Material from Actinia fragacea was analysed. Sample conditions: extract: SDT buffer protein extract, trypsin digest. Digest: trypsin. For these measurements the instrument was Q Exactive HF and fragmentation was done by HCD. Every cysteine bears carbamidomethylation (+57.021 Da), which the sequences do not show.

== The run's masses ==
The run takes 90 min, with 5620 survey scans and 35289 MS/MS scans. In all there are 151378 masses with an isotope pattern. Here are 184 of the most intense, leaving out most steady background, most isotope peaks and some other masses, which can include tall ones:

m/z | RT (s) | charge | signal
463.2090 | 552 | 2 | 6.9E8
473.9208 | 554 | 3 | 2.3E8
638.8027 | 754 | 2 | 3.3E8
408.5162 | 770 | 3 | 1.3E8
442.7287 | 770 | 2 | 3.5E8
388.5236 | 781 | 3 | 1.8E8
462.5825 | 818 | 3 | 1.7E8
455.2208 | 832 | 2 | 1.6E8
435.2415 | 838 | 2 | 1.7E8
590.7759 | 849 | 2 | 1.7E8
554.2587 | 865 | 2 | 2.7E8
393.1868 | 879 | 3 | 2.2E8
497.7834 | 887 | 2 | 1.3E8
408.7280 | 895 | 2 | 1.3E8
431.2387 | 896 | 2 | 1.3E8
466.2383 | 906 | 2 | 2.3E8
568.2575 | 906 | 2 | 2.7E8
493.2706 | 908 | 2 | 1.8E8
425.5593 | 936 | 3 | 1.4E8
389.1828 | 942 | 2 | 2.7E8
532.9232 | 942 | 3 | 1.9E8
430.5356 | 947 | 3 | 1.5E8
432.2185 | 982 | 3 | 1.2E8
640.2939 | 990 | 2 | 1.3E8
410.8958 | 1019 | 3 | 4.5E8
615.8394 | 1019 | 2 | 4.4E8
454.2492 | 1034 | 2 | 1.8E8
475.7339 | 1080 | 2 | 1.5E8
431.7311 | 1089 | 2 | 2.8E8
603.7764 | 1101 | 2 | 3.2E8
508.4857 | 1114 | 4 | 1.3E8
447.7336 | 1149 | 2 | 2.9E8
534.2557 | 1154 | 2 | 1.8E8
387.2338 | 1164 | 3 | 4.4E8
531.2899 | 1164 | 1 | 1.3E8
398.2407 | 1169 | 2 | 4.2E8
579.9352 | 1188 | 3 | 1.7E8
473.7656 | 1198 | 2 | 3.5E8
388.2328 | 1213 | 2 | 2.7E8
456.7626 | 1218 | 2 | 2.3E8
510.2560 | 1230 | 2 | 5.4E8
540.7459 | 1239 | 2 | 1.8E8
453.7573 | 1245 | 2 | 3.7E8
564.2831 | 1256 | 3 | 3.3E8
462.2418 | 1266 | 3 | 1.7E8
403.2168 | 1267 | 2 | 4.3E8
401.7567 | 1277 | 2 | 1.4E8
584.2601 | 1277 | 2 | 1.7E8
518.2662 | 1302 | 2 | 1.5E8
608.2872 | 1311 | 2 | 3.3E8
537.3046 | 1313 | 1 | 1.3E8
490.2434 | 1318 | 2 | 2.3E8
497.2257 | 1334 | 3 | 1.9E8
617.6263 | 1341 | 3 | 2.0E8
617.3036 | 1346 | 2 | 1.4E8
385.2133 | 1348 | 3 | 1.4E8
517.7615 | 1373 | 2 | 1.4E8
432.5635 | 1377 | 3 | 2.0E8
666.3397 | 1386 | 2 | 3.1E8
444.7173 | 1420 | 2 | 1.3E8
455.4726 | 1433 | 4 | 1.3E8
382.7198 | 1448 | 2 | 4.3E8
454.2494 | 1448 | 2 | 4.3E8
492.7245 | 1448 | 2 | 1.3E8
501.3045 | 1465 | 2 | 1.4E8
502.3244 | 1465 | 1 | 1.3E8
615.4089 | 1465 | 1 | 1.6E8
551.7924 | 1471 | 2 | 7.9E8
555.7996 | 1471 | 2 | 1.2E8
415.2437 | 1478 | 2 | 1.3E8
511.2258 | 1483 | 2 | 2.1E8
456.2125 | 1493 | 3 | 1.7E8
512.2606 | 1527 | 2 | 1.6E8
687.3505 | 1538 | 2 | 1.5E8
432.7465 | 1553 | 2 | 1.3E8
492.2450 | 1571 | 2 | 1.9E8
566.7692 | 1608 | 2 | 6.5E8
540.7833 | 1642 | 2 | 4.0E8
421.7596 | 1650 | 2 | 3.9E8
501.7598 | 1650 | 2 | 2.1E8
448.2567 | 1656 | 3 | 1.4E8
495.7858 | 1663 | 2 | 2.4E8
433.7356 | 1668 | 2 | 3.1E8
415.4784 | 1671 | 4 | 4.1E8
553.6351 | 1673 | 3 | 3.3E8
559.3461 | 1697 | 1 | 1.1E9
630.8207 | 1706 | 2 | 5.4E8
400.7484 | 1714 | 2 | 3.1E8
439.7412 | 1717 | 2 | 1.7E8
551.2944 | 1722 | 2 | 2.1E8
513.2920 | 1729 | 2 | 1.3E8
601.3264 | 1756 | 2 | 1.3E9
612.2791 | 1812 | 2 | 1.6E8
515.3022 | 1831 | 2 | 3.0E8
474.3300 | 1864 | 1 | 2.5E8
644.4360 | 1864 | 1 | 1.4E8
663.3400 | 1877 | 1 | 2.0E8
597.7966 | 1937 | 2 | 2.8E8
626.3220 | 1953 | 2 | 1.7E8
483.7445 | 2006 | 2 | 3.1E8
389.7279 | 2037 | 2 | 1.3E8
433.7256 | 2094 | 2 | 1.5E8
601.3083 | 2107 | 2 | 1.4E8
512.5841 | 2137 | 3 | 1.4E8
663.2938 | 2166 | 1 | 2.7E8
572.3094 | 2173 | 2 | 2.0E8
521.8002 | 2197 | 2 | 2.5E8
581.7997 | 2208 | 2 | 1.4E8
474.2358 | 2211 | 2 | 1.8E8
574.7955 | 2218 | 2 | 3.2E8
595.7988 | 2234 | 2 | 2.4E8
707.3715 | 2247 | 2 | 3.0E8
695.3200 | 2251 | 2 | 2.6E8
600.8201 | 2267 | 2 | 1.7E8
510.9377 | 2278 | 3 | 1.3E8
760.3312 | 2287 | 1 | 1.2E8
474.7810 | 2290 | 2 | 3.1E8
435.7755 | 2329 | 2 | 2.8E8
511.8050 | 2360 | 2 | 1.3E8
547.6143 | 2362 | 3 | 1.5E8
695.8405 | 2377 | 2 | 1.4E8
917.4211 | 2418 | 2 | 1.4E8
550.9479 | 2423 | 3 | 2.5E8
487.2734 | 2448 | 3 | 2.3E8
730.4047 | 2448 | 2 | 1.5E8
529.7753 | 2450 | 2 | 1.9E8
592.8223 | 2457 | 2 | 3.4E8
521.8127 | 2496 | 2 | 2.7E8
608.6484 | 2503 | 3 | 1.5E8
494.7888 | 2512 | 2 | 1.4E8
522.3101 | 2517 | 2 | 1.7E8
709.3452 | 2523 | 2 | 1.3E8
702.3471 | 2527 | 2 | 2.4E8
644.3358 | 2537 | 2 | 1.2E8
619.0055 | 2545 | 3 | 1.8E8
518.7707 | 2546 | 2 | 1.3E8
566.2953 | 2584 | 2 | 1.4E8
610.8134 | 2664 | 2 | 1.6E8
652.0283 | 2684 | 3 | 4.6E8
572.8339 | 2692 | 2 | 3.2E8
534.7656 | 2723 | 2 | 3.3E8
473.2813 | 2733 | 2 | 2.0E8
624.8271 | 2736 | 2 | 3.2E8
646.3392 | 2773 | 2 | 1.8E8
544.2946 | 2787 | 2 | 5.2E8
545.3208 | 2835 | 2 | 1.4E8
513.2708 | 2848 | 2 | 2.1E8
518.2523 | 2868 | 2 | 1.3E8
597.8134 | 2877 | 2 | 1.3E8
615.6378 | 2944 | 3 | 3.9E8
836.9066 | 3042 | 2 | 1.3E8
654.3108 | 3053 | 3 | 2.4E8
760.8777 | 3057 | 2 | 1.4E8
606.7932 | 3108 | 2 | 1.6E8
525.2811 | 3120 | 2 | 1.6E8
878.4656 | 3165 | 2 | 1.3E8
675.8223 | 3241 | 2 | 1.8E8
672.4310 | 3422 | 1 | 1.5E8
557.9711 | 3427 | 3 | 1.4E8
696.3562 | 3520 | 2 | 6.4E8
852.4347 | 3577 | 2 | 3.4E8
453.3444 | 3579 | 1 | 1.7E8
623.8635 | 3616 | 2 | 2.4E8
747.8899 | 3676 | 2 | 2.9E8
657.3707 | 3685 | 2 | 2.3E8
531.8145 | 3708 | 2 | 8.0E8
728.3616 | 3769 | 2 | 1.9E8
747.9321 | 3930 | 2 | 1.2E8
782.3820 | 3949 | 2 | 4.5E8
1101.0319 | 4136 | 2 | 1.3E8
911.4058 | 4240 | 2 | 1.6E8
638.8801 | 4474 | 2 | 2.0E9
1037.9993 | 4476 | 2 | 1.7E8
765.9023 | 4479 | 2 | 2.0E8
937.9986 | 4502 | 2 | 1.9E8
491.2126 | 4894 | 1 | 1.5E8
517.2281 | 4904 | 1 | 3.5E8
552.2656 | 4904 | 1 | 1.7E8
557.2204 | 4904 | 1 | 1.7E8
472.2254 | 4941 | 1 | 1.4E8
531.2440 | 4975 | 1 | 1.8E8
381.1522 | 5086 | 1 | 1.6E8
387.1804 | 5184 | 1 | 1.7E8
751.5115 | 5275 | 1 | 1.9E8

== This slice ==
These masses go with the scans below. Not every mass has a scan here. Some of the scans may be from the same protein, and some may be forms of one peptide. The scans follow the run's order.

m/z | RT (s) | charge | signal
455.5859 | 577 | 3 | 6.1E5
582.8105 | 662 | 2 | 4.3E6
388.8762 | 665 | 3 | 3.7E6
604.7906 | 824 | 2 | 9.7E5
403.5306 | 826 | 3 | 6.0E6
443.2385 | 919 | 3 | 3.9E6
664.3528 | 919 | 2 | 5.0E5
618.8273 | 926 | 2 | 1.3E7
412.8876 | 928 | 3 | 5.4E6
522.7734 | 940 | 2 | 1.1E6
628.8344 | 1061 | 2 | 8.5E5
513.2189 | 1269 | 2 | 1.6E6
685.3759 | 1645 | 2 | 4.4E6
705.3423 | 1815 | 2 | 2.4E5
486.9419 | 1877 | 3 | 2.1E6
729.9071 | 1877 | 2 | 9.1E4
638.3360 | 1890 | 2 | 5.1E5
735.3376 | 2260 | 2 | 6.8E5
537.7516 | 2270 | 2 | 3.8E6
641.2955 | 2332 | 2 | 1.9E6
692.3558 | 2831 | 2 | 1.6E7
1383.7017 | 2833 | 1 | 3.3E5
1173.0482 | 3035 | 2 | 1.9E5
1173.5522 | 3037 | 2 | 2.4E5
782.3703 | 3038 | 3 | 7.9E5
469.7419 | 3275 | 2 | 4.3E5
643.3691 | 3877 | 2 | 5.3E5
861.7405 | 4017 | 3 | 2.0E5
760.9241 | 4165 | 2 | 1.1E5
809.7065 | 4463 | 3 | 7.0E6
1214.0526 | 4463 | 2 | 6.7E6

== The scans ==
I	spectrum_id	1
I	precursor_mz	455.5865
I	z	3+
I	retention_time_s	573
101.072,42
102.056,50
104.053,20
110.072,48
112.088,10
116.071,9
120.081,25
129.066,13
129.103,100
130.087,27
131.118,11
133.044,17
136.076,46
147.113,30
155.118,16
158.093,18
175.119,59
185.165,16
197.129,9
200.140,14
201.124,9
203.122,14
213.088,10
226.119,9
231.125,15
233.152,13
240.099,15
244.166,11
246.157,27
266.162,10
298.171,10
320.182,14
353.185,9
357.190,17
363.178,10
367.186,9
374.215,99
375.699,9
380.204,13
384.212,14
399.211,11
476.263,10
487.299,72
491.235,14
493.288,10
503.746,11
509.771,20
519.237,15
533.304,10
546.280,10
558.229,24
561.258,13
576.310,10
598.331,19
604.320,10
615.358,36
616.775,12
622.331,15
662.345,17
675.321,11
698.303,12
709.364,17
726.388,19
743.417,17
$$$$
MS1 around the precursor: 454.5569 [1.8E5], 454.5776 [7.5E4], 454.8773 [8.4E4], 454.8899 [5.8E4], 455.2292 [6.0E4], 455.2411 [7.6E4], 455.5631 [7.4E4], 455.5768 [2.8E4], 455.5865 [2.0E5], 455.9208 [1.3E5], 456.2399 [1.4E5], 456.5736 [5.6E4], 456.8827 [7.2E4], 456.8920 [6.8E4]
Peptide call: KHNLEQQIQAR (99%)
Source protein: Spectrin alpha chain, non-erythrocytic 1-like (LOC116308157, A0A6P8J9G7, Actinia tenebrosa)
Matched peaks:
y3: 374.215
y4: 487.299
y1: 175.119
Imm-E: 102.056
Imm-H: 110.072
Imm-Q: 101.072
y5: 615.358
y2: 246.157
y6-17: 726.388
y5-17: 598.331
y1-17: 158.093
y6: 743.417
y3-17: 357.190
b5: 622.331
b3: 380.204
b4-17: 476.263
Imm-R-17: 112.088
b5-18: 604.320
b4: 493.288
b3-17: 363.178
b2: 266.162
b6(2+): 375.699
b6-17(2+): 367.186

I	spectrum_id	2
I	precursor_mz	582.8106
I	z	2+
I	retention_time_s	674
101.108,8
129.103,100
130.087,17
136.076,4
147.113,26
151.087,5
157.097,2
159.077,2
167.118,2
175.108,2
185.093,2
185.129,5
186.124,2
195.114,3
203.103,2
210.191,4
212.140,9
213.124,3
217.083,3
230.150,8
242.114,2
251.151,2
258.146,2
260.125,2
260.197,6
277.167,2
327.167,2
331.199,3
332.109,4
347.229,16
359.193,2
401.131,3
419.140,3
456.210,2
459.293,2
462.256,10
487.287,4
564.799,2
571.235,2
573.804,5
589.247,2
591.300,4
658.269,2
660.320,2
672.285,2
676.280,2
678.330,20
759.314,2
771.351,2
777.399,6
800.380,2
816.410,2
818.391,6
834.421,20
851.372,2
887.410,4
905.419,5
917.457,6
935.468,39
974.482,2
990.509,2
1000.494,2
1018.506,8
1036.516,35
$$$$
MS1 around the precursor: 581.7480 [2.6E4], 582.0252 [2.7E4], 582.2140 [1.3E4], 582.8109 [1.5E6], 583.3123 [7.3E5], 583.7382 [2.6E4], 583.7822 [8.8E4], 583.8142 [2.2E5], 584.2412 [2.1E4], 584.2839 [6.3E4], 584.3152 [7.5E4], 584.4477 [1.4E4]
Peptide call: KTTGVSEDSLK (99%)
Source protein: Spectrin alpha chain, non-erythrocytic 1-like (LOC116308157, A0A6P8J9G7, Actinia tenebrosa)
Matched peaks:
y1-18: 129.103
y9: 935.468
y10: 1036.516
y1: 147.113
y6: 678.330
y8: 834.421
y1-17: 130.087
y3: 347.229
y4: 462.256
b2-18: 212.140
a1: 101.108
b2: 230.150
b10: 1018.506
y9-18: 917.457
y2: 260.197
y7: 777.399
b8: 818.391
parent-18(2+): 573.804
b9: 905.419
internal-SED: 332.109
y5: 591.300
b9-18: 887.410
b5: 487.287
b2-17: 213.124
b3: 331.199
internal-SEDS: 419.140
internal-SE: 217.083
internal-GV: 157.097
a5: 459.293
internal-TTGV: 359.193
internal-TT: 203.103
internal-TTG-18: 242.114
internal-TTG: 260.125
b10-18: 1000.494
internal-TT-18: 185.093
internal-TT-28: 175.108
internal-TGV: 258.146
a10: 990.509
y8-18: 816.410
internal-TG: 159.077
y6-18: 660.320
b8-18: 800.380

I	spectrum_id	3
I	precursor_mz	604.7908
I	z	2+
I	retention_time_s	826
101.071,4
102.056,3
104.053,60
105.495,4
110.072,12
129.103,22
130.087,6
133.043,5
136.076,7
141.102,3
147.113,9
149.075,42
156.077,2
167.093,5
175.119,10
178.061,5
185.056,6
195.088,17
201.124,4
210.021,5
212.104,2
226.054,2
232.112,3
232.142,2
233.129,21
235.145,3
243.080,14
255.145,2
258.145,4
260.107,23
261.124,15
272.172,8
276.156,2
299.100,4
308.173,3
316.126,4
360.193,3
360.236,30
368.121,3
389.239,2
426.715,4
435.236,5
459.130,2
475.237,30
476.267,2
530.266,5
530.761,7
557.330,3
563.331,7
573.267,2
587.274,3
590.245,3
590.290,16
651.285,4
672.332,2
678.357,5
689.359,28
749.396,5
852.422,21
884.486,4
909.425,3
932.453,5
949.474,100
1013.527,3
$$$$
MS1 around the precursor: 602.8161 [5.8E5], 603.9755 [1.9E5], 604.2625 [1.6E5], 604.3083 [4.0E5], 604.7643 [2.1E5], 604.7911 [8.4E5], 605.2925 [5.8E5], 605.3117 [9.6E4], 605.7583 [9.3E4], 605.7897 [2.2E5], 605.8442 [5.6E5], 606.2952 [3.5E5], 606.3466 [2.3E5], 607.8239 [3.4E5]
Peptide call: MQPYVDDKGR (99%)
Source protein: Spectrin alpha chain, non-erythrocytic 1-like (LOC116308157, A0A6P8J9G7, Actinia tenebrosa)
Matched peaks:
y8: 949.474
Imm-M: 104.053
y8(2+): 475.237
y3: 360.236
y6: 689.359
b2: 260.107
y7: 852.422
internal-PY-28: 233.129
y5: 590.290
internal-PY: 261.124
b2-17: 243.080
y1: 175.119
Imm-Y: 136.076
y9-17(2+): 530.761
y8-17: 932.453
y9-18(2+): 530.266
y7(2+): 426.715
Imm-Q: 101.071
a2: 232.112
internal-PYV: 360.193
internal-PYVDD: 590.245
y2: 232.142
y6-17: 672.332
y5-17: 573.267

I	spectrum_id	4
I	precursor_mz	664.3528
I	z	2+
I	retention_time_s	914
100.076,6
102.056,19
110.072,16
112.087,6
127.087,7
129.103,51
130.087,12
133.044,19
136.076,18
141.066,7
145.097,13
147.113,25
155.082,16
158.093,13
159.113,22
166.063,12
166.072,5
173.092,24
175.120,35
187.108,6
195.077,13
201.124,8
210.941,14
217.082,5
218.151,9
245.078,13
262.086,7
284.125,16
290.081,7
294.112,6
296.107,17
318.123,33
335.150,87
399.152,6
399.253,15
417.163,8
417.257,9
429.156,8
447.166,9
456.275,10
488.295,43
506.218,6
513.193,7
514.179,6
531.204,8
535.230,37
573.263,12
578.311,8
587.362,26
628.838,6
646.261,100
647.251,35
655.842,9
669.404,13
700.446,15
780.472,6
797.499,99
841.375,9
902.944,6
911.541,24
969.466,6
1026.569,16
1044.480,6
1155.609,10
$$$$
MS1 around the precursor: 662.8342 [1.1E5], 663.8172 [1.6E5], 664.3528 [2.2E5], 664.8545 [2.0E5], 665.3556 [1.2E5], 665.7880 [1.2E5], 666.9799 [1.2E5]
Peptide call: ATEDNPLVANRK (99%)
Source protein: Histone-binding protein N1/N2-like isoform X1 (LOC116293519, A0A6P8HW04, Actinia tenebrosa)
Matched peaks:
y7: 797.499
y1-18: 129.103
y4: 488.295
y5: 587.362
y1: 147.113
b2: 173.092
y8: 911.541
Imm-E: 102.056
b3-18: 284.125
y9: 1026.569
b2-18: 155.082
y7(2+): 399.253
y6: 700.446
a2: 145.097
y1-17: 130.087
y8(2+): 456.275
y10: 1155.609
y3: 417.257
parent-17(2+): 655.842
y10(2+): 578.311
b4: 417.163
b5: 531.204
b5-18: 513.193
y11(2+): 628.838
b4-18: 399.152
y7-17: 780.472
b5-17: 514.179
Imm-R-17: 112.087

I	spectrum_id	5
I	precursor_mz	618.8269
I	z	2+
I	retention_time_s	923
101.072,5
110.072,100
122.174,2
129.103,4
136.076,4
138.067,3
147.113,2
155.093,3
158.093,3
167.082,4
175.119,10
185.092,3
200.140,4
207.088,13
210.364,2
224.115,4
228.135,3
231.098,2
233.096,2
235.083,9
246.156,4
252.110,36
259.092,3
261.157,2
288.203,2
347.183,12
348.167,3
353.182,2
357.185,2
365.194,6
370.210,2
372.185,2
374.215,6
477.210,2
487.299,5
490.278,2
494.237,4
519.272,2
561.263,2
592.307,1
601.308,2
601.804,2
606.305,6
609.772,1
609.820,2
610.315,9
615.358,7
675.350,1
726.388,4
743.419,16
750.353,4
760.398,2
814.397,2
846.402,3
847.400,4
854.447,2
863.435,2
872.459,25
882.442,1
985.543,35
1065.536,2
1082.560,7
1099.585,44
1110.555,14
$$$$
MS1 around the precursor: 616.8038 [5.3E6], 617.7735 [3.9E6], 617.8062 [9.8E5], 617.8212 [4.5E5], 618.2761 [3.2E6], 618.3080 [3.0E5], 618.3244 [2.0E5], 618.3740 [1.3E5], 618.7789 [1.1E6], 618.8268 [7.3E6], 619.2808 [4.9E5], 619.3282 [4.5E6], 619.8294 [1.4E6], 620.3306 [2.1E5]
Against scan 1, the neutral mass is about 128.10 Da lighter. Recurring here: scan 1's y1, y2, y3, y4, y5 and y6. Moved by the same mass: scan 1's b3 to 252.110 (b2 here), b4 to 365.194 (b3 here), b5 to 494.237 (b4 here).
Peptide call: HNLEQQIQAR (99%)
Source protein: Spectrin alpha chain, non-erythrocytic 1-like (LOC116308157, A0A6P8J9G7, Actinia tenebrosa)
Matched peaks:
Imm-H: 110.072
y9: 1099.585
b2: 252.110
y8: 985.543
y7: 872.459
y6: 743.419
b3-18: 347.183
y1: 175.119
b2-17: 235.083
parent-17(2+): 610.315
y9-17: 1082.560
y5: 615.358
b3: 365.194
y3: 374.215
Imm-Q: 101.072
y4: 487.299
y2: 246.156
internal-NL-28: 200.140
b4: 494.237
y6-17: 726.388
a2: 224.115
b6: 750.353
internal-NL: 228.135
b3-17: 348.167
y1-17: 158.093
parent-18(2+): 609.820
y7-18: 854.447
y3-17: 357.185
b4-17: 477.210
internal-QQI: 370.210
b7: 863.435

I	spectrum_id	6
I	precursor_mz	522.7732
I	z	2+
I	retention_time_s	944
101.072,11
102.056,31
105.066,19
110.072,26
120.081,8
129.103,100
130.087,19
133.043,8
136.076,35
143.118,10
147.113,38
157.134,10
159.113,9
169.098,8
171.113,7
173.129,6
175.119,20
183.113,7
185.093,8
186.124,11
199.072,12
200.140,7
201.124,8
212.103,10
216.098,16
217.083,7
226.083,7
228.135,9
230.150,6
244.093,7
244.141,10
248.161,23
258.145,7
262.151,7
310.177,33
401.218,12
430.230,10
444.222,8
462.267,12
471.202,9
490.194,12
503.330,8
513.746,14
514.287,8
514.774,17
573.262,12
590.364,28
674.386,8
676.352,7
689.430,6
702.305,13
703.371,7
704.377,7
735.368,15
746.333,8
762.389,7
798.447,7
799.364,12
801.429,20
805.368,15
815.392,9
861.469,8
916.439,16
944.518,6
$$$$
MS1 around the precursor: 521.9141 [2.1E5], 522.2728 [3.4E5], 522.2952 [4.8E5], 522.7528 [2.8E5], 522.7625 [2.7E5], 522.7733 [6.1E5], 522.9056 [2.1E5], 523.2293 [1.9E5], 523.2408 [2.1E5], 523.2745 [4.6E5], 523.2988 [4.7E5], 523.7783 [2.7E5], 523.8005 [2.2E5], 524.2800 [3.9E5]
Peptide call: KLGYTGDYK (98%)
Source protein: Long-chain-fatty-acid--CoA ligase (LOC116286487, A0A6P8H8X0, Actinia tenebrosa)
Matched peaks:
y1-18: 129.103
y1: 147.113
Imm-Y: 136.076
y2: 310.177
y1-17: 130.087
y8: 916.439
b7: 735.368
b4: 462.267
y6: 746.333

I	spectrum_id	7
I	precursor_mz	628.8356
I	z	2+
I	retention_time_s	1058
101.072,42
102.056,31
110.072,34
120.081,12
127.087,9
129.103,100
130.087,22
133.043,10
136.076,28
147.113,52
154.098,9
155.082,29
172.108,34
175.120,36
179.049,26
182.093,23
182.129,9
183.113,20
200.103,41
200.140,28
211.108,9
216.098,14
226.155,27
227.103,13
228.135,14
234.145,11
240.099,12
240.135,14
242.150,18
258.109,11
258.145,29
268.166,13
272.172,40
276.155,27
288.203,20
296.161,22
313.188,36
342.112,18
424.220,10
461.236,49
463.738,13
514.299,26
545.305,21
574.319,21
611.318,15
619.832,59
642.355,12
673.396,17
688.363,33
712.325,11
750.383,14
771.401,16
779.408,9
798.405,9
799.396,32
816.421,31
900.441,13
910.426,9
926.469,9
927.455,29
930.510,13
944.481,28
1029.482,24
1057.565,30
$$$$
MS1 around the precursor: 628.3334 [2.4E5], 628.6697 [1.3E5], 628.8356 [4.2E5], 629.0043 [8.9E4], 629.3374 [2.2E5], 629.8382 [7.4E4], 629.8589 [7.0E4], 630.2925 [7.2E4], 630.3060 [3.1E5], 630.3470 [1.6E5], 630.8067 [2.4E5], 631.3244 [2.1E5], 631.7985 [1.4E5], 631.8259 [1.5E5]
Peptide call: QALQQNLGQEK (99%)
Source protein: Protein CASC4-like isoform X1 (LOC116302212, A0A6P8IKI6, Actinia tenebrosa)
Matched peaks:
y1-18: 129.103
parent-18(2+): 619.832
y1: 147.113
y4: 461.236
a1: 101.072
b2: 200.103
b3: 313.188
a2: 172.108
y6: 688.363
y7-17: 799.396
y7: 816.421
Imm-E: 102.056
y9: 1057.565
y2-18: 258.145
y8-17: 927.455
y8: 944.481
internal-NL-28: 200.140
y2: 276.155
b2-18: 182.093
y1-17: 130.087
b3-17: 296.161
y5: 574.319
internal-LQ: 242.150
internal-NL: 228.135
y8-18(2+): 463.738
internal-QE-18: 240.099
internal-QE: 258.109
b4-17: 424.220
y7-18: 798.405
y8-18: 926.469
b7-17: 779.408

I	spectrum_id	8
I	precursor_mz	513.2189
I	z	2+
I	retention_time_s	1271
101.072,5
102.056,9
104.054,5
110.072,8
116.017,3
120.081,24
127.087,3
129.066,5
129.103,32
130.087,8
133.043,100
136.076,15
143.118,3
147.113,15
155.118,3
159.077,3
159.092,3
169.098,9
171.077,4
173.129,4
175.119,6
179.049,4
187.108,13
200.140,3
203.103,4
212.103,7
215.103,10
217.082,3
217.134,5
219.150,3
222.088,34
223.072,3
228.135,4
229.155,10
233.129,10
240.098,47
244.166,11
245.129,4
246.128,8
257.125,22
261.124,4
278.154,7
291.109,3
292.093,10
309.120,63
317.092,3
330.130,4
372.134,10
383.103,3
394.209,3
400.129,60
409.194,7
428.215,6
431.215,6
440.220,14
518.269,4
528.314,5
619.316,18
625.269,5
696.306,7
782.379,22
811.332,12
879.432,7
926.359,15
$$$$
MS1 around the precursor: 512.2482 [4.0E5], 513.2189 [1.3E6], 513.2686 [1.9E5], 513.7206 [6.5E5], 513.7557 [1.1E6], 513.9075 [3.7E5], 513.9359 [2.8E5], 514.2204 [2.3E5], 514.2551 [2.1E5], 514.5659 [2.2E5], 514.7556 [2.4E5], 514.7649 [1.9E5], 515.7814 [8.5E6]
Peptide call: VDDASEMMK (90%)
Source protein: Histone-binding protein N1/N2-like isoform X1 (LOC116293519, A0A6P8HW04, Actinia tenebrosa)
Matched peaks:
y1-18: 129.103
y8: 926.359
y1: 147.113
a2: 187.108
y7: 811.332
b2: 215.103
Imm-E: 102.056
y1-17: 130.087
y3: 409.194
y2: 278.154
y6: 696.306
y5: 625.269
Imm-M: 104.054
b3: 330.130
y2-17: 261.124

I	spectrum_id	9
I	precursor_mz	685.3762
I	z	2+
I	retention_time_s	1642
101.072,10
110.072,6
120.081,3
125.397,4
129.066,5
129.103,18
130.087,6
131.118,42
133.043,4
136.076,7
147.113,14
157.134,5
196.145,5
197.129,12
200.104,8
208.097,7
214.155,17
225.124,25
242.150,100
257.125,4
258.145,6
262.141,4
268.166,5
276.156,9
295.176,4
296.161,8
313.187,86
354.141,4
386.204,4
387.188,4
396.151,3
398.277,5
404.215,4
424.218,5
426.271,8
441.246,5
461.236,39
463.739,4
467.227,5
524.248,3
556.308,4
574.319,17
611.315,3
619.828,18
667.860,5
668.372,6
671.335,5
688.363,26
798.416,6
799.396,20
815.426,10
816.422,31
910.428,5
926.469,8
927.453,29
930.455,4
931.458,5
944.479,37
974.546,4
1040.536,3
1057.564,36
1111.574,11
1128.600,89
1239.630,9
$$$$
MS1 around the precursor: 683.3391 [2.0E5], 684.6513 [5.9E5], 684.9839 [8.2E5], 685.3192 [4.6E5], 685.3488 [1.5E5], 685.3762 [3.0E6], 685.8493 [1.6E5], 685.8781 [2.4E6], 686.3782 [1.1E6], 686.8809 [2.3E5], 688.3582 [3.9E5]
Relative to scan 7, this peptide measures about 113.08 Da heavier. Shared peaks include that scan's y1, y2, y4, y5, y6, y7, y8 and y9. Shifted by that mass: that scan's b2 to 313.187 (b3 here), b3 to 426.271 (b4 here).
Peptide call: IQALQQNLGQEK (99%)
Source protein: Protein CASC4-like isoform X1 (LOC116302212, A0A6P8IKI6, Actinia tenebrosa)
Matched peaks:
b2: 242.150
y10: 1128.600
b3: 313.187
y4: 461.236
y8: 944.479
y9: 1057.564
y7: 816.422
y8-17: 927.453
y6: 688.363
b2-17: 225.124
y7-17: 799.396
y11-18(2+): 619.828
y1-18: 129.103
y5: 574.319
a2: 214.155
y1: 147.113
y10-17: 1111.574
Imm-Q: 101.072
y2: 276.156
y11-17: 1239.630
internal-QA: 200.104
b3-17: 296.161
y8-18: 926.469
b4: 426.271
y2-18: 258.145
y7-18: 798.416
y1-17: 130.087
y6-17: 671.335
a4: 398.277
internal-QALQ: 441.246
y8-18(2+): 463.739
y3: 404.215
y3-17: 387.188
y3-18: 386.204
y5-18: 556.308
internal-QQ: 257.125
b3-18: 295.176
y9-17: 1040.536

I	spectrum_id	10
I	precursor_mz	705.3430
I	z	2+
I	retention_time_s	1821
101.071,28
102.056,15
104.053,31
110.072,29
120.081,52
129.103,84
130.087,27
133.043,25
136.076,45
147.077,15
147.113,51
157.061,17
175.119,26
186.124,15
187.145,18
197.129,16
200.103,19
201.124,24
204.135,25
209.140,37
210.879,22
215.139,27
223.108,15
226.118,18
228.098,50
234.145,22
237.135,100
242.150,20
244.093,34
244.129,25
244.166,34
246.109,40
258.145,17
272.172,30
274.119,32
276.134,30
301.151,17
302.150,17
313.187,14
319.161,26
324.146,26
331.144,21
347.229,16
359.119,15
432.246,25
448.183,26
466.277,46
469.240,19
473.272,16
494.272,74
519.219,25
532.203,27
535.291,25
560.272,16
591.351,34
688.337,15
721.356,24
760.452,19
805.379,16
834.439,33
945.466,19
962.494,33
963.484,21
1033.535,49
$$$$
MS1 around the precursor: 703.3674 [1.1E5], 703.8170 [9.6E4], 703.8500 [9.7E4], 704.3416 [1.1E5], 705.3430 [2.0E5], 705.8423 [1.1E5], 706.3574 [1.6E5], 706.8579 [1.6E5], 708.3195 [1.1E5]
Peptide call: SSAMAQIADMEKK (99%)
Source protein: Protein CASC4-like isoform X1 (LOC116302212, A0A6P8IKI6, Actinia tenebrosa)
Matched peaks:
y1-18: 129.103
y1: 147.113
b3-18: 228.098
y9: 1033.535
b3: 246.109
y7: 834.439
y8: 962.494
Imm-M: 104.053
Imm-Q: 101.071
y1-17: 130.087
b5: 448.183
y4: 535.291
y6: 721.356
internal-MAQ: 331.144
y8-17: 945.466
b2-18: 157.061
Imm-E: 102.056
a2: 147.077
internal-AQI: 313.187

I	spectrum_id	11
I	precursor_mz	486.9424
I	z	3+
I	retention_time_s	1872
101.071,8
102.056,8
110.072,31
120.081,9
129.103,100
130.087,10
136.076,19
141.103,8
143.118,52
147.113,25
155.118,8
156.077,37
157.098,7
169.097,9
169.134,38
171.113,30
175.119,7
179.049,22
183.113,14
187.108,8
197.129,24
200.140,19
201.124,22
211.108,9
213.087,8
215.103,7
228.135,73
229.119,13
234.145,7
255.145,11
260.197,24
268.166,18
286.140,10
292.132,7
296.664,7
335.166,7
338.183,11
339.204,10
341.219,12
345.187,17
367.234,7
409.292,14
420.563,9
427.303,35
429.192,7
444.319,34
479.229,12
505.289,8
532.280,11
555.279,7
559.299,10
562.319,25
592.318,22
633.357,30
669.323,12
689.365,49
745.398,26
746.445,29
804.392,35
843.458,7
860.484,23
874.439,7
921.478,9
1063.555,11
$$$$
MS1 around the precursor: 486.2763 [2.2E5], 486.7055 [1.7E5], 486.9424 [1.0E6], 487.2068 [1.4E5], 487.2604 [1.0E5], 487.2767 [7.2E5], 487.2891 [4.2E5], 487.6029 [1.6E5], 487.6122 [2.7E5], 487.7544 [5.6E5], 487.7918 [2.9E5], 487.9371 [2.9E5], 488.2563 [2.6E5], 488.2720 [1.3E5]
Peptide call: KAPVAATDISHLVH (90%)
Source protein: Histone-binding protein N1/N2-like isoform X1 (LOC116293519, A0A6P8HW04, Actinia tenebrosa)
Matched peaks:
y1: 156.077
Imm-H: 110.072
y5: 592.318
b2: 200.140
b2-17: 183.113
y2: 255.145
y10(2+): 532.280
y10: 1063.555
y12(3+): 420.563
y8: 921.478
y4: 505.289
y5(2+): 296.664

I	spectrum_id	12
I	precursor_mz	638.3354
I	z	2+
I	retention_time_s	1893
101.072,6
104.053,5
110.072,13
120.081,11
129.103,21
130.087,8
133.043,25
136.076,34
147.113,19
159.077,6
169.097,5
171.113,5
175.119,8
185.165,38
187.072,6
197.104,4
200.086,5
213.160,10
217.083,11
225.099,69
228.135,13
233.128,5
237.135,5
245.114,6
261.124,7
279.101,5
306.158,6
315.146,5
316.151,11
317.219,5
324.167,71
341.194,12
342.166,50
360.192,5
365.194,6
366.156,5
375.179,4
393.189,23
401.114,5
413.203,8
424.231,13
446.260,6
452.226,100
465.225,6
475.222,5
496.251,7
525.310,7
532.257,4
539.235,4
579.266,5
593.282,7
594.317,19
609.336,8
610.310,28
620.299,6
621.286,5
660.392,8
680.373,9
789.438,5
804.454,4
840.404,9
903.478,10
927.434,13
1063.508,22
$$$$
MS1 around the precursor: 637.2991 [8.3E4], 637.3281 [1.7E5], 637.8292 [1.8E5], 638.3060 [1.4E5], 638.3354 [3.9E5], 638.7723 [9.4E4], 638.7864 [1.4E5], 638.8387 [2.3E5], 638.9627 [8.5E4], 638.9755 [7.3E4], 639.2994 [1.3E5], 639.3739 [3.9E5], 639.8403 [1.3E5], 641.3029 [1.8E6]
Peptide call: LVCNETLEAVK (95%)
Source protein: Histone-binding protein N1/N2-like isoform X1 (LOC116293519, A0A6P8HW04, Actinia tenebrosa)
Matched peaks:
a2: 185.165
Imm-C(cam): 133.043
y9: 1063.508
y1-18: 129.103
y1: 147.113
y8: 903.478
b2: 213.160
y6: 660.392
y1-17: 130.087
y4: 446.260
y7: 789.438
y3: 317.219
y9(2+): 532.257

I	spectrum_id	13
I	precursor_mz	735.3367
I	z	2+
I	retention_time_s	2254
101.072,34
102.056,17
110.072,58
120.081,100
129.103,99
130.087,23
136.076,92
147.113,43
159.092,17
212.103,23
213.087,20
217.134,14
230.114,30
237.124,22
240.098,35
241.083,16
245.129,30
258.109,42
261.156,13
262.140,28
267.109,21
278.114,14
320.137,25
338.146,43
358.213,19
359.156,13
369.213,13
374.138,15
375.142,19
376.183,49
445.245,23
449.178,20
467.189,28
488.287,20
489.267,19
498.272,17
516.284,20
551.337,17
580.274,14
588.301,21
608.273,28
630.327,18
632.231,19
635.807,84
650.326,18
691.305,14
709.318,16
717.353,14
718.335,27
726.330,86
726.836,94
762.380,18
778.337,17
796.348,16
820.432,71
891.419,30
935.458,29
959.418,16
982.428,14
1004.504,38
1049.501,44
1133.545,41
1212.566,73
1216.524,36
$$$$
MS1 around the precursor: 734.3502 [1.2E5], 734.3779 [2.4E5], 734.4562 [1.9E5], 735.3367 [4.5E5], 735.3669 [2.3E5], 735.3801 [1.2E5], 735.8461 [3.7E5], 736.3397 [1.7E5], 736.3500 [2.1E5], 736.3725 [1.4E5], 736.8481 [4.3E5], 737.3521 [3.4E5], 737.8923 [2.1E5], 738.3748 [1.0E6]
Peptide call: QEYNDGLRQEFA (99%)
Source protein: Spectrin alpha chain, non-erythrocytic 1-like (LOC116308157, A0A6P8J9G7, Actinia tenebrosa)
Matched peaks:
Imm-F: 120.081
parent-18(2+) iso1: 726.836
Imm-Y: 136.076
parent-18(2+): 726.330
y10: 1212.566
y7: 820.432
y9: 1049.501
b2: 258.109
b10-17: 1216.524
b2-18: 240.098
a1: 101.072
a2: 230.114
y8: 935.458
b10-18(2+): 608.273
y2: 237.124
b5-18: 632.231
y5: 650.326
Imm-E: 102.056
b8-17: 959.418
b2-17: 241.083
internal-YN: 278.114

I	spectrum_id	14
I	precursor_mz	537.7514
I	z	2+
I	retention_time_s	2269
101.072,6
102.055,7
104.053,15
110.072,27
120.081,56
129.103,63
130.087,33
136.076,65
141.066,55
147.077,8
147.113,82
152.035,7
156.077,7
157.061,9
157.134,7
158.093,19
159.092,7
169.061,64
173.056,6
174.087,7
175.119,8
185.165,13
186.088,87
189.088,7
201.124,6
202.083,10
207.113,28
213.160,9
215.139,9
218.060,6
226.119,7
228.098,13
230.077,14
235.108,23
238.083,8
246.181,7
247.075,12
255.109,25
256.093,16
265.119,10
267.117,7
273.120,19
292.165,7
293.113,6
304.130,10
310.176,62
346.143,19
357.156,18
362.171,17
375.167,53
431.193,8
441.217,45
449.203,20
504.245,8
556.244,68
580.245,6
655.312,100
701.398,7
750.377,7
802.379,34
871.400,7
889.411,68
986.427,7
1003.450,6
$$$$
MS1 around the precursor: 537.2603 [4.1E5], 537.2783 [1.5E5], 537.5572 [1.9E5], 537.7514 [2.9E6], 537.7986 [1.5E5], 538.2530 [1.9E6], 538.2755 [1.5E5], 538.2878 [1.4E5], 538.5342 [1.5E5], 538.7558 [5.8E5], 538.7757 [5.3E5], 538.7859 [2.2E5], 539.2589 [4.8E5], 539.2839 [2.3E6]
Peptide call: ANSFVDMYK (99%)
Source protein: Protein CASC4-like isoform X1 (LOC116302212, A0A6P8IKI6, Actinia tenebrosa)
Matched peaks:
y5: 655.312
b2: 186.088
y1: 147.113
y4: 556.244
y7: 889.411
Imm-Y: 136.076
b2-17: 169.061
y1-18: 129.103
y2: 310.176
Imm-F: 120.081
y3: 441.217
y6: 802.379
y1-17: 130.087
internal-SF-28: 207.113
b3-18: 255.109
internal-SF: 235.108
internal-SFVD: 449.203
internal-VDM: 346.143
b3: 273.120
a2: 158.093
internal-FVD: 362.171
b3-17: 256.093
Imm-M: 104.053
internal-DM: 247.075
internal-NS: 202.083
y8-17: 986.427
y2-18: 292.165
y7-18: 871.400
internal-NS-28: 174.087
y8: 1003.450

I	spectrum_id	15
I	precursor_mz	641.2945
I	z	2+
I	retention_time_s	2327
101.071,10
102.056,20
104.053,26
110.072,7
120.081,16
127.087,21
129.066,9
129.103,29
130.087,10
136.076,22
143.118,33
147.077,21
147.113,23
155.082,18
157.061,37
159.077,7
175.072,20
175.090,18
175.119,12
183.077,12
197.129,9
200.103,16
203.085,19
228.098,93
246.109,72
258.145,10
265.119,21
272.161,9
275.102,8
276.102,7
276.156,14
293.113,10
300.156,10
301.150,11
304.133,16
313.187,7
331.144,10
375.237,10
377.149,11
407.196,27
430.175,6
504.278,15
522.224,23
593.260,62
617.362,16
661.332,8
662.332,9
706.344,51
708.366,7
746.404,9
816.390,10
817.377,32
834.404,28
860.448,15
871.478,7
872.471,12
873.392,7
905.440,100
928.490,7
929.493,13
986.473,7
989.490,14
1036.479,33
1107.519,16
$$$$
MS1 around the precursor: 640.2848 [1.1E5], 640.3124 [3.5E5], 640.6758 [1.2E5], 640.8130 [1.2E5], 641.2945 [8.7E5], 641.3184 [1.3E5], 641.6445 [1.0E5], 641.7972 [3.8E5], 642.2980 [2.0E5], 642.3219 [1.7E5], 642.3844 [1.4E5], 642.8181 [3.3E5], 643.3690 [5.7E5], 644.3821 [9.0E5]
Relative to scan 10, the neutral mass is about 128.10 Da lighter. Recurring here: that scan's b3 and y1. Shifted by that mass: scan 10's y4 to 407.196 (y3 here), y6 to 593.260 (y5 here), y7 to 706.344 (y6 here), y8 to 834.404 (y7 here), y9 to 905.440 (y8 here).
Peptide call: SSAMAQIADMEK (99%)
Source protein: Protein CASC4-like isoform X1 (LOC116302212, A0A6P8IKI6, Actinia tenebrosa)
Matched peaks:
y8: 905.440
b3-18: 228.098
b3: 246.109
y5: 593.260
y6: 706.344
b2-18: 157.061
y9: 1036.479
y7-17: 817.377
y1-18: 129.103
y7: 834.404
y3: 407.196
Imm-M: 104.053
y1: 147.113
y4: 522.224
a2: 147.077
b2: 175.072
Imm-E: 102.056
internal-AM: 203.085
internal-AM-28: 175.090
internal-AQ: 200.103
y10: 1107.519
y2: 276.156
b4: 377.149
Imm-Q: 101.071
y1-17: 130.087
y2-18: 258.145
internal-IAD: 300.156
y7-18: 816.390
internal-MAQ: 331.144
internal-SA: 159.077
internal-AQI: 313.187
b5-18: 430.175

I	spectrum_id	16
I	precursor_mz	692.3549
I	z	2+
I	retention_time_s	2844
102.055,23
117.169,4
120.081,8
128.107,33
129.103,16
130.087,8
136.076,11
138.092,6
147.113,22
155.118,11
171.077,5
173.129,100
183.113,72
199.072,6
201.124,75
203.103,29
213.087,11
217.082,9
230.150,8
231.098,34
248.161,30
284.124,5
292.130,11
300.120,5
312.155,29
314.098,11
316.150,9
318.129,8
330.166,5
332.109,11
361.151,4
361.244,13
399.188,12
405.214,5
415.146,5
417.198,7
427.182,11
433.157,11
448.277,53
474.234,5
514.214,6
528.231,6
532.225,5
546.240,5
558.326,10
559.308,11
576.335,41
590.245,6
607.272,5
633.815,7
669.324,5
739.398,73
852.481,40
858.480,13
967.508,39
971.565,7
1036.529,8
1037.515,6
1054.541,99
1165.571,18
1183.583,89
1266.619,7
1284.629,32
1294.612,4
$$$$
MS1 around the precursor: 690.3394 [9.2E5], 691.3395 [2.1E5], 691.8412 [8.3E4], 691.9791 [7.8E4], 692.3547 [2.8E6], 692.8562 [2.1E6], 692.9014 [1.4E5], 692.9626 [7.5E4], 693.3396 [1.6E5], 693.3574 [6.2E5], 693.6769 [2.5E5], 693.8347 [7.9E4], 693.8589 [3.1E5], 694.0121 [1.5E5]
Peptide call: VTESDLYQSLTK (99%)
Source protein: Spectrin alpha chain, non-erythrocytic 1-like (LOC116308157, A0A6P8J9G7, Actinia tenebrosa)
Matched peaks:
a2: 173.129
y9: 1054.541
y10: 1183.583
b2: 201.124
y6: 739.398
b2-18: 183.113
y4: 448.277
y5: 576.335
y7: 852.481
y8: 967.508
internal-TE: 231.098
y11: 1284.629
y2: 248.161
b3-18: 312.155
internal-TE-28: 203.103
Imm-E: 102.055
y1: 147.113
y10-18: 1165.571
y1-18: 129.103
y3: 361.244
b4-18: 399.188
internal-TE-18: 213.087
internal-TESD: 433.157
y5-17: 559.308
internal-YQ: 292.130
internal-ESD-18: 314.098
Imm-Y: 136.076
internal-ESD: 332.109
y5-18: 558.326
internal-ES: 217.082
internal-SDL: 316.150
y9-18: 1036.529
internal-TES: 318.129
y2-18: 230.150
y1-17: 130.087
y11-18: 1266.619
y11-18(2+): 633.815
b4: 417.198
internal-ES-18: 199.072
b5-18: 514.214
y9-17: 1037.515
b5: 532.225
b3: 330.166
internal-TES-18: 300.120
internal-LYQ: 405.214

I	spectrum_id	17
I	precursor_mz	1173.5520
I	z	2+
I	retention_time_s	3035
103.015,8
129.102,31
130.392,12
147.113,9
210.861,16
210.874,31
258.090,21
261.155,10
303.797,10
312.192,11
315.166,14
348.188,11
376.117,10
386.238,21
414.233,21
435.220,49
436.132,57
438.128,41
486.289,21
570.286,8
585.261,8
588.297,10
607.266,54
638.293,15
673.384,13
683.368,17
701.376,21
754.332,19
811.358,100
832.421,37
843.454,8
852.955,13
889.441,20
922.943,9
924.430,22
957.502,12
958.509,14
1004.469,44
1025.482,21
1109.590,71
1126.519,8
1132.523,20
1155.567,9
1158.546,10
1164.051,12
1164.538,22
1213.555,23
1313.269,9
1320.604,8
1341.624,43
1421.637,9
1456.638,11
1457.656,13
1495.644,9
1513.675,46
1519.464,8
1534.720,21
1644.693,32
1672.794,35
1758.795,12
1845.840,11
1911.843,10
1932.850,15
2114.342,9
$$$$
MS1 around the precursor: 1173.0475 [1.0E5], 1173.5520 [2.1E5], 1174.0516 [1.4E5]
Peptide call: KADVSSLMGN[+0.9840]GASTTIGFGDSSNK with an M+1 precursor (90%)
Source protein: Histone-binding protein N1/N2-like isoform X1 (LOC116293519, A0A6P8HW04, Actinia tenebrosa)
Matched peaks:
y8: 811.358
y6: 607.266
y4: 435.220
y16: 1513.675
b10: 1004.469
y14: 1341.624
b8: 832.421
y17: 1644.693
y1-18: 129.102
y12: 1213.555
y9: 924.430
parent-17(2+): 1164.538
b7: 701.376
b4: 414.233
a4: 386.238
b16: 1534.720
y10: 1025.482
b9: 889.441
b12: 1132.523
y7: 754.332
b7-18: 683.368
b3: 315.166
a7: 673.384
parent-18(2+): 1164.051
y3: 348.188
y15: 1456.638
b6: 588.297
y2: 261.155
b15: 1421.637
y16-18: 1495.644
y1: 147.113
b14: 1320.604
b6-18: 570.286
y11: 1126.519

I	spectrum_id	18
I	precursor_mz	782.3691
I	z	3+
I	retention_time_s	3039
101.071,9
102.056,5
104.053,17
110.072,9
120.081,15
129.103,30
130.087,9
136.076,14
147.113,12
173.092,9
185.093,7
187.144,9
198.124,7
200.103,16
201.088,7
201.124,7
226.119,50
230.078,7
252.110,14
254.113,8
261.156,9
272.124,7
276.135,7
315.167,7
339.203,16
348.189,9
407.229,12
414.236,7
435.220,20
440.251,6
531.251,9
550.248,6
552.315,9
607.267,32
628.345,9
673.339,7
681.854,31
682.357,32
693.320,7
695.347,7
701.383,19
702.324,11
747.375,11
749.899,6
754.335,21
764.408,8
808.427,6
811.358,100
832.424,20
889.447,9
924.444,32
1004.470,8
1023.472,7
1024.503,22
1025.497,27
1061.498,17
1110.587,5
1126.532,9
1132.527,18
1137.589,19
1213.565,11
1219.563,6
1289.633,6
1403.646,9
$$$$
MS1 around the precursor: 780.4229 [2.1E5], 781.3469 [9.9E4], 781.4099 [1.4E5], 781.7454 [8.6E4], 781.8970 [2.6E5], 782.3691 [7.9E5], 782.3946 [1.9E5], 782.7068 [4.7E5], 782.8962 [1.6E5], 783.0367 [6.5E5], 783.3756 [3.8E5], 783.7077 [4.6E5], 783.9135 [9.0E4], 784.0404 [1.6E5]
Peptide call: KADVSSLMGN[+0.9840]GASTTIGFGDSSNK (99%)
Source protein: Histone-binding protein N1/N2-like isoform X1 (LOC116293519, A0A6P8HW04, Actinia tenebrosa)
Matched peaks:
y8: 811.358
y6: 607.267
y9: 924.444
y1-18: 129.103
y10: 1025.497
y7: 754.335
y4: 435.220
b8: 832.424
b7: 701.383
b12: 1132.527
Imm-M: 104.053
b11: 1061.498
Imm-F: 120.081
y1: 147.113
y12: 1213.565
b15-18(2+): 702.324
y11: 1126.532
b9: 889.447
y2: 261.156
b11(2+): 531.251
y3: 348.189
b15-18: 1403.646
y1-17: 130.087
b10: 1004.470
b3: 315.167
b4: 414.236
internal-GN[+0.9840]G: 230.078
internal-SL: 201.124
y5: 550.248
b13: 1219.563

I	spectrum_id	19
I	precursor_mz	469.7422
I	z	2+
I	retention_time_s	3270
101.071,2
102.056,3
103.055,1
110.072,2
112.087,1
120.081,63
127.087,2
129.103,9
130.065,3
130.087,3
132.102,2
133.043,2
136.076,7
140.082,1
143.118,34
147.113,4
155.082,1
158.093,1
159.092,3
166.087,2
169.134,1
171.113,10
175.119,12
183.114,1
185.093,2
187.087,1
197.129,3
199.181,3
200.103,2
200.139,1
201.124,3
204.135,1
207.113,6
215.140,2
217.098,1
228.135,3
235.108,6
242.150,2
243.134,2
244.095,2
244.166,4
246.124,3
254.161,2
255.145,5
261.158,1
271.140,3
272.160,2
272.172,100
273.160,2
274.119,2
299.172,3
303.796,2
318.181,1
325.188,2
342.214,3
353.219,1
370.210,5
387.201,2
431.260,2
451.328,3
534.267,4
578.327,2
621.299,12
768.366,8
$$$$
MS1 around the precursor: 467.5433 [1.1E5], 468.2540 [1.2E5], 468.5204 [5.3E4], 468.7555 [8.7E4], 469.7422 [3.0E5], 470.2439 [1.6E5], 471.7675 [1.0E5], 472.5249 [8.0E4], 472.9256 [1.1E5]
Peptide call: GLFSFDPR (99%)
Source protein: Intersectin-1-like isoform X1 (LOC116291310, A0A6P8HF09, Actinia tenebrosa)
Matched peaks:
y2: 272.172
Imm-F: 120.081
a2: 143.118
y5: 621.299
y1: 175.119
b2: 171.113
y6: 768.366
internal-FS: 235.108
internal-FS-28: 207.113
y2-17: 255.145
y4: 534.267
y2-18: 254.161
y3: 387.201
b3: 318.181
y1-17: 158.093
internal-LF: 261.158
internal-FS-18: 217.098
Imm-R-17: 112.087

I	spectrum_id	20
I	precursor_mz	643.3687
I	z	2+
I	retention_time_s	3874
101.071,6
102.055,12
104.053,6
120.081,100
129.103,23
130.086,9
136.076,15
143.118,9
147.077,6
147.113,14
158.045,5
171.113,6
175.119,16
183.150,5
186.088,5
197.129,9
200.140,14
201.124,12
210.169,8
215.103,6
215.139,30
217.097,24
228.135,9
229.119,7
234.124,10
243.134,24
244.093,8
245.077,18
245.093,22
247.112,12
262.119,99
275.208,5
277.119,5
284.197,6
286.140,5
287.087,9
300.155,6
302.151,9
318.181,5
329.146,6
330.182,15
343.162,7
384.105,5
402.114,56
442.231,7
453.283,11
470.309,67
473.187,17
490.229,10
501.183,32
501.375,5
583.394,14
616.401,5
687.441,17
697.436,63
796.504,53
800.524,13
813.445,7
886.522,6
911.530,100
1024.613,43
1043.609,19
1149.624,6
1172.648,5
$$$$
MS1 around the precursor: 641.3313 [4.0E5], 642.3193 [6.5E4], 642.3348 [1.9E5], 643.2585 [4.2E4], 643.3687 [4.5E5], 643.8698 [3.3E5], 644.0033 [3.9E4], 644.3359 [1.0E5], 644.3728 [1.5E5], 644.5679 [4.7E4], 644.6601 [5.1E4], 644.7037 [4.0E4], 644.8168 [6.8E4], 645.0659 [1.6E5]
Peptide call: LEDQLADILKK (90%)
Source protein: Spectrin alpha chain, non-erythrocytic 1-like (LOC116308157, A0A6P8J9G7, Actinia tenebrosa)
Matched peaks:
a2: 215.139
b2: 243.134
y1-18: 129.103
y9: 1043.609
y6: 687.441
y1: 147.113
y7: 800.524
Imm-E: 102.055
y1-17: 130.086
Imm-Q: 101.071
y10: 1172.648
y2: 275.208
y4: 501.375
y5: 616.401

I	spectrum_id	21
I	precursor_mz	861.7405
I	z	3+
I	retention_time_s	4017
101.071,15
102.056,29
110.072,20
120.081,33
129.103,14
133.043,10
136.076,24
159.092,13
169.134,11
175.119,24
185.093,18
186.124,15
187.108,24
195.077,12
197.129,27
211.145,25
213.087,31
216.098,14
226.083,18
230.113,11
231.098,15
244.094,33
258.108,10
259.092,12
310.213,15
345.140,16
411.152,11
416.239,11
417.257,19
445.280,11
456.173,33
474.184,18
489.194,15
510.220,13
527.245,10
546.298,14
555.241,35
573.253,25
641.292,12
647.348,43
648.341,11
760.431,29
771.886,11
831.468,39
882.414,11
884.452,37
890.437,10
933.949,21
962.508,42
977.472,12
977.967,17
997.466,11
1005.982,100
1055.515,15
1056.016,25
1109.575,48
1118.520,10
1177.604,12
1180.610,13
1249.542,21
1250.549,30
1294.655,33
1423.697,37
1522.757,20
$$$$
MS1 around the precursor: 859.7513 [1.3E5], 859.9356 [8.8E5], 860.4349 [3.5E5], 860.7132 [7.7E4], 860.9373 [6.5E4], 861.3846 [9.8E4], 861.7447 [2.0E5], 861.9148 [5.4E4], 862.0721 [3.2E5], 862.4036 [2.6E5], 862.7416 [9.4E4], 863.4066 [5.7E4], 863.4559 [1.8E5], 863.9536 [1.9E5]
Peptide call: ETENVGSSQEVENAFMALTEGGKR (99%)
Source protein: Spectrin alpha chain, non-erythrocytic 1-like (LOC116308157, A0A6P8J9G7, Actinia tenebrosa)
Matched peaks:
y19(2+): 1005.982
y10: 1109.575
y6: 647.348
y9: 962.508
y8: 831.468
y13: 1423.697
b5-18: 555.241
internal-EN: 244.094
b4-18: 456.173
Imm-F: 120.081
y12: 1294.655
b2-18: 213.087
y7: 760.431
a1: 102.056
y20(2+) iso1: 1056.016
b5: 573.253
y1: 175.119
y17(2+): 933.949
y14: 1522.757
y4: 417.257
b4: 474.184
internal-EN-18: 226.083
y18(2+) iso1: 977.967
internal-TEN: 345.140
b2: 231.098
y20(2+): 1055.515
internal-GK: 186.124
Imm-Q: 101.071
internal-SQ: 216.098
y5: 546.298
y11: 1180.610
y18(2+): 977.472
y8(2+): 416.239
internal-QE-28: 230.113
y19-17(2+): 997.466
internal-QE: 258.108
y16(2+): 890.437

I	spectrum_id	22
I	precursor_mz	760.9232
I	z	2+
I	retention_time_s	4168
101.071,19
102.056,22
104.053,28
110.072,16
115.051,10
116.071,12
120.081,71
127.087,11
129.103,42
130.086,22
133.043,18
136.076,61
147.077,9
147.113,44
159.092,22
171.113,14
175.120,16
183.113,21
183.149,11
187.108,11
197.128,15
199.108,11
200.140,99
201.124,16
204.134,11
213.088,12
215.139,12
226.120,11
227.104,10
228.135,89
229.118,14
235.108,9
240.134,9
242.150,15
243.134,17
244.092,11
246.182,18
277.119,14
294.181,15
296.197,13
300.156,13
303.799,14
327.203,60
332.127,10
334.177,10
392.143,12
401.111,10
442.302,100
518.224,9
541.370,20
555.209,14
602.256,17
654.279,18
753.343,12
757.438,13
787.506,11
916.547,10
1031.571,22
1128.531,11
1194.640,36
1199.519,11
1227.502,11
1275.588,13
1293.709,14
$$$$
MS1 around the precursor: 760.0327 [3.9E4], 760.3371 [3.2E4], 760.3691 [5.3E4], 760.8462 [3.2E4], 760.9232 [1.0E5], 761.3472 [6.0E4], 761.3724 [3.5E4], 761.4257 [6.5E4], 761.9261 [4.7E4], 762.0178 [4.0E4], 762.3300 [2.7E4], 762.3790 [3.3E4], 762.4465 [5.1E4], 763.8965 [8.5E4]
Peptide call: NLVYDEFVVPVVK (99%)
Source protein: Uncharacterized protein LOC116298550 (LOC116298550, A0A6P8I4U7, Actinia tenebrosa)
Matched peaks:
y4: 442.302
a2: 200.140
b2: 228.135
Imm-F: 120.081
Imm-Y: 136.076
b3: 327.203
y1: 147.113
y1-18: 129.103
y10: 1194.640
Imm-E: 102.056
y1-17: 130.086
y9: 1031.571
y5: 541.370
y2: 246.182
internal-VP: 197.128
y11: 1293.709
internal-EF: 277.119
internal-YDEF: 555.209
internal-VVP: 296.197
internal-DEF: 392.143
y7: 787.506
y8: 916.547

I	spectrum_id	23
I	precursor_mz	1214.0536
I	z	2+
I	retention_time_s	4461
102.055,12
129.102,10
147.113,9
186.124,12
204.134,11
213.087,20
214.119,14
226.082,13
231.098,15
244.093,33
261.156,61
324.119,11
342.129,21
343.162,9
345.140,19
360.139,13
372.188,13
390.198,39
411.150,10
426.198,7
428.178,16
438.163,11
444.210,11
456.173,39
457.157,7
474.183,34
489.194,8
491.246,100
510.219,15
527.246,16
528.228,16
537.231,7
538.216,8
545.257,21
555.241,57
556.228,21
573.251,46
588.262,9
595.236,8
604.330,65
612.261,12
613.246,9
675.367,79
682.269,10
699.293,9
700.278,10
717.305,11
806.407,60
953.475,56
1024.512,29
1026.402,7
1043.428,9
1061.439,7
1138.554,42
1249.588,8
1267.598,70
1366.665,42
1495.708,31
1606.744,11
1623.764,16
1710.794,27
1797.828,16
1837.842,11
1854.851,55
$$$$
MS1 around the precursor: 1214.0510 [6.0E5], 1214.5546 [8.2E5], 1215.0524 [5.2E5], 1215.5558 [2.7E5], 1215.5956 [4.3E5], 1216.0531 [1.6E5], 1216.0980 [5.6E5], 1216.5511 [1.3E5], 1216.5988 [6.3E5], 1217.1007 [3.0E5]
Against scan 21, this peptide measures about 156.11 Da lighter. Recurring here: scan 21's b2, b4 and b5. Moved by the same mass: that scan's y4 to 261.156 (y3 here), y5 to 390.198 (y4 here), y6 to 491.246 (y5 here), y7 to 604.330 (y6 here), y8 to 675.367 (y7 here).
Peptide call: ETENVGSSQEVENAFMALTEGGK (99%)
Source protein: Spectrin alpha chain, non-erythrocytic 1-like (LOC116308157, A0A6P8J9G7, Actinia tenebrosa)
Matched peaks:
y5: 491.246
y7: 675.367
y12: 1267.598
y6: 604.330
y3: 261.156
y8: 806.407
b5-18: 555.241
y9: 953.475
y18: 1854.851
b5: 573.251
y13: 1366.665
y11: 1138.554
y4: 390.198
b4-18: 456.173
b4: 474.183
internal-EN: 244.093
y14: 1495.708
y10: 1024.512
y16: 1710.794
a5: 545.257
b3-18: 342.129
b5-17: 556.228
b2-18: 213.087
internal-TEN: 345.140
y15: 1623.764
y17: 1797.828
b2: 231.098
internal-NV: 214.119
b3: 360.139
internal-EN-18: 226.082
y4-18: 372.188
y2-18: 186.124
b6-18: 612.261
a1: 102.055
y2: 204.134
y15-17: 1606.744
internal-TENV: 444.210
b7: 717.305
b7-17: 700.278
y1-18: 129.102
b6-17: 613.246
internal-ENV: 343.162
b7-18: 699.293
y1: 147.113
b10-18: 1043.428
y12-18: 1249.588
b10: 1061.439
b4-17: 457.157

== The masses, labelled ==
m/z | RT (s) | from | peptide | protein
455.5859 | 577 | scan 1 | KHNLEQQIQAR | Spectrin alpha chain, non-erythrocytic 1-like (A0A6P8J9G7)
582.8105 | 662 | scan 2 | KTTGVSEDSLK | Spectrin alpha chain, non-erythrocytic 1-like (A0A6P8J9G7)
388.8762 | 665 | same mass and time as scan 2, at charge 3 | KTTGVSEDSLK | Spectrin alpha chain, non-erythrocytic 1-like (A0A6P8J9G7)
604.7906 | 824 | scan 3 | MQPYVDDKGR | Spectrin alpha chain, non-erythrocytic 1-like (A0A6P8J9G7)
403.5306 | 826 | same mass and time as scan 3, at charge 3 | MQPYVDDKGR | Spectrin alpha chain, non-erythrocytic 1-like (A0A6P8J9G7)
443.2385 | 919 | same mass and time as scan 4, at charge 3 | ATEDNPLVANRK | Histone-binding protein N1/N2-like isoform X1 (A0A6P8HW04)
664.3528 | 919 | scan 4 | ATEDNPLVANRK | Histone-binding protein N1/N2-like isoform X1 (A0A6P8HW04)
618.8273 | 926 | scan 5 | HNLEQQIQAR | Spectrin alpha chain, non-erythrocytic 1-like (A0A6P8J9G7)
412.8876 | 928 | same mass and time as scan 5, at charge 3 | HNLEQQIQAR | Spectrin alpha chain, non-erythrocytic 1-like (A0A6P8J9G7)
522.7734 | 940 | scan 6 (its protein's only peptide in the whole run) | KLGYTGDYK | Long-chain-fatty-acid--CoA ligase (A0A6P8H8X0) (rests on one peptide)
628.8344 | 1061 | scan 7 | QALQQNLGQEK | Protein CASC4-like isoform X1 (A0A6P8IKI6)
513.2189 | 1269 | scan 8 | VDDASEMMK | Histone-binding protein N1/N2-like isoform X1 (A0A6P8HW04)
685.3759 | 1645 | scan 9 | IQALQQNLGQEK | Protein CASC4-like isoform X1 (A0A6P8IKI6)
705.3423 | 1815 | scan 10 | SSAMAQIADMEKK | Protein CASC4-like isoform X1 (A0A6P8IKI6)
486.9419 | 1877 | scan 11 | KAPVAATDISHLVH | Histone-binding protein N1/N2-like isoform X1 (A0A6P8HW04)
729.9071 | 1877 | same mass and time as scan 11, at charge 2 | KAPVAATDISHLVH | Histone-binding protein N1/N2-like isoform X1 (A0A6P8HW04)
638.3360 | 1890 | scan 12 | LVCNETLEAVK | Histone-binding protein N1/N2-like isoform X1 (A0A6P8HW04)
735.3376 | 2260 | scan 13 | QEYNDGLRQEFA | Spectrin alpha chain, non-erythrocytic 1-like (A0A6P8J9G7)
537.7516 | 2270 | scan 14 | ANSFVDMYK | Protein CASC4-like isoform X1 (A0A6P8IKI6)
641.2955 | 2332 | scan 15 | SSAMAQIADMEK | Protein CASC4-like isoform X1 (A0A6P8IKI6)
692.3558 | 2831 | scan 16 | VTESDLYQSLTK | Spectrin alpha chain, non-erythrocytic 1-like (A0A6P8J9G7)
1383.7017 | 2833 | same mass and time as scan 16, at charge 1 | VTESDLYQSLTK | Spectrin alpha chain, non-erythrocytic 1-like (A0A6P8J9G7)
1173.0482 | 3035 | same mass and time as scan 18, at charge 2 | KADVSSLMGN[+0.9840]GASTTIGFGDSSNK | Histone-binding protein N1/N2-like isoform X1 (A0A6P8HW04)
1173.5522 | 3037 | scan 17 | KADVSSLMGN[+0.9840]GASTTIGFGDSSNK with an M+1 precursor | Histone-binding protein N1/N2-like isoform X1 (A0A6P8HW04)
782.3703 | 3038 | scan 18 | KADVSSLMGN[+0.9840]GASTTIGFGDSSNK | Histone-binding protein N1/N2-like isoform X1 (A0A6P8HW04)
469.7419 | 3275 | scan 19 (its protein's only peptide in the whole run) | GLFSFDPR | Intersectin-1-like isoform X1 (A0A6P8HF09) (rests on one peptide)
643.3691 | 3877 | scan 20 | LEDQLADILKK | Spectrin alpha chain, non-erythrocytic 1-like (A0A6P8J9G7)
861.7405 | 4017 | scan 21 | ETENVGSSQEVENAFMALTEGGKR | Spectrin alpha chain, non-erythrocytic 1-like (A0A6P8J9G7)
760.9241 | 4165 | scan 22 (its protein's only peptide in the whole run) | NLVYDEFVVPVVK | Uncharacterized protein LOC116298550 (A0A6P8I4U7) (rests on one peptide)
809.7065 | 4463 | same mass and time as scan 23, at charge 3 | ETENVGSSQEVENAFMALTEGGK | Spectrin alpha chain, non-erythrocytic 1-like (A0A6P8J9G7)
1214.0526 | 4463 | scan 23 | ETENVGSSQEVENAFMALTEGGK | Spectrin alpha chain, non-erythrocytic 1-like (A0A6P8J9G7)

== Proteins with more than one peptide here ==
- Scans 1, 2, 3, 5, 13, 16, 20, 21 and 23: 9 peptides of Spectrin alpha chain, non-erythrocytic 1-like (LOC116308157, A0A6P8J9G7, Actinia tenebrosa). These scans cover residues 2146-2157, 2181-2191, 2245-2266, 2339-2362, 2365-2376 and 2386-2395 of its 2414 residues.
- Scans 4, 8, 11, 12, 17 and 18: 5 peptides of Histone-binding protein N1/N2-like isoform X1 (LOC116293519, A0A6P8HW04, Actinia tenebrosa). These scans cover residues 30-40, 412-423, 439-447, 452-475 and 486-499 of its 550 residues.
- Scans 7, 9, 10, 14 and 15: 5 peptides of Protein CASC4-like isoform X1 (LOC116302212, A0A6P8IKI6, Actinia tenebrosa). These scans cover residues 68-80, 102-113 and 151-159 of its 387 residues.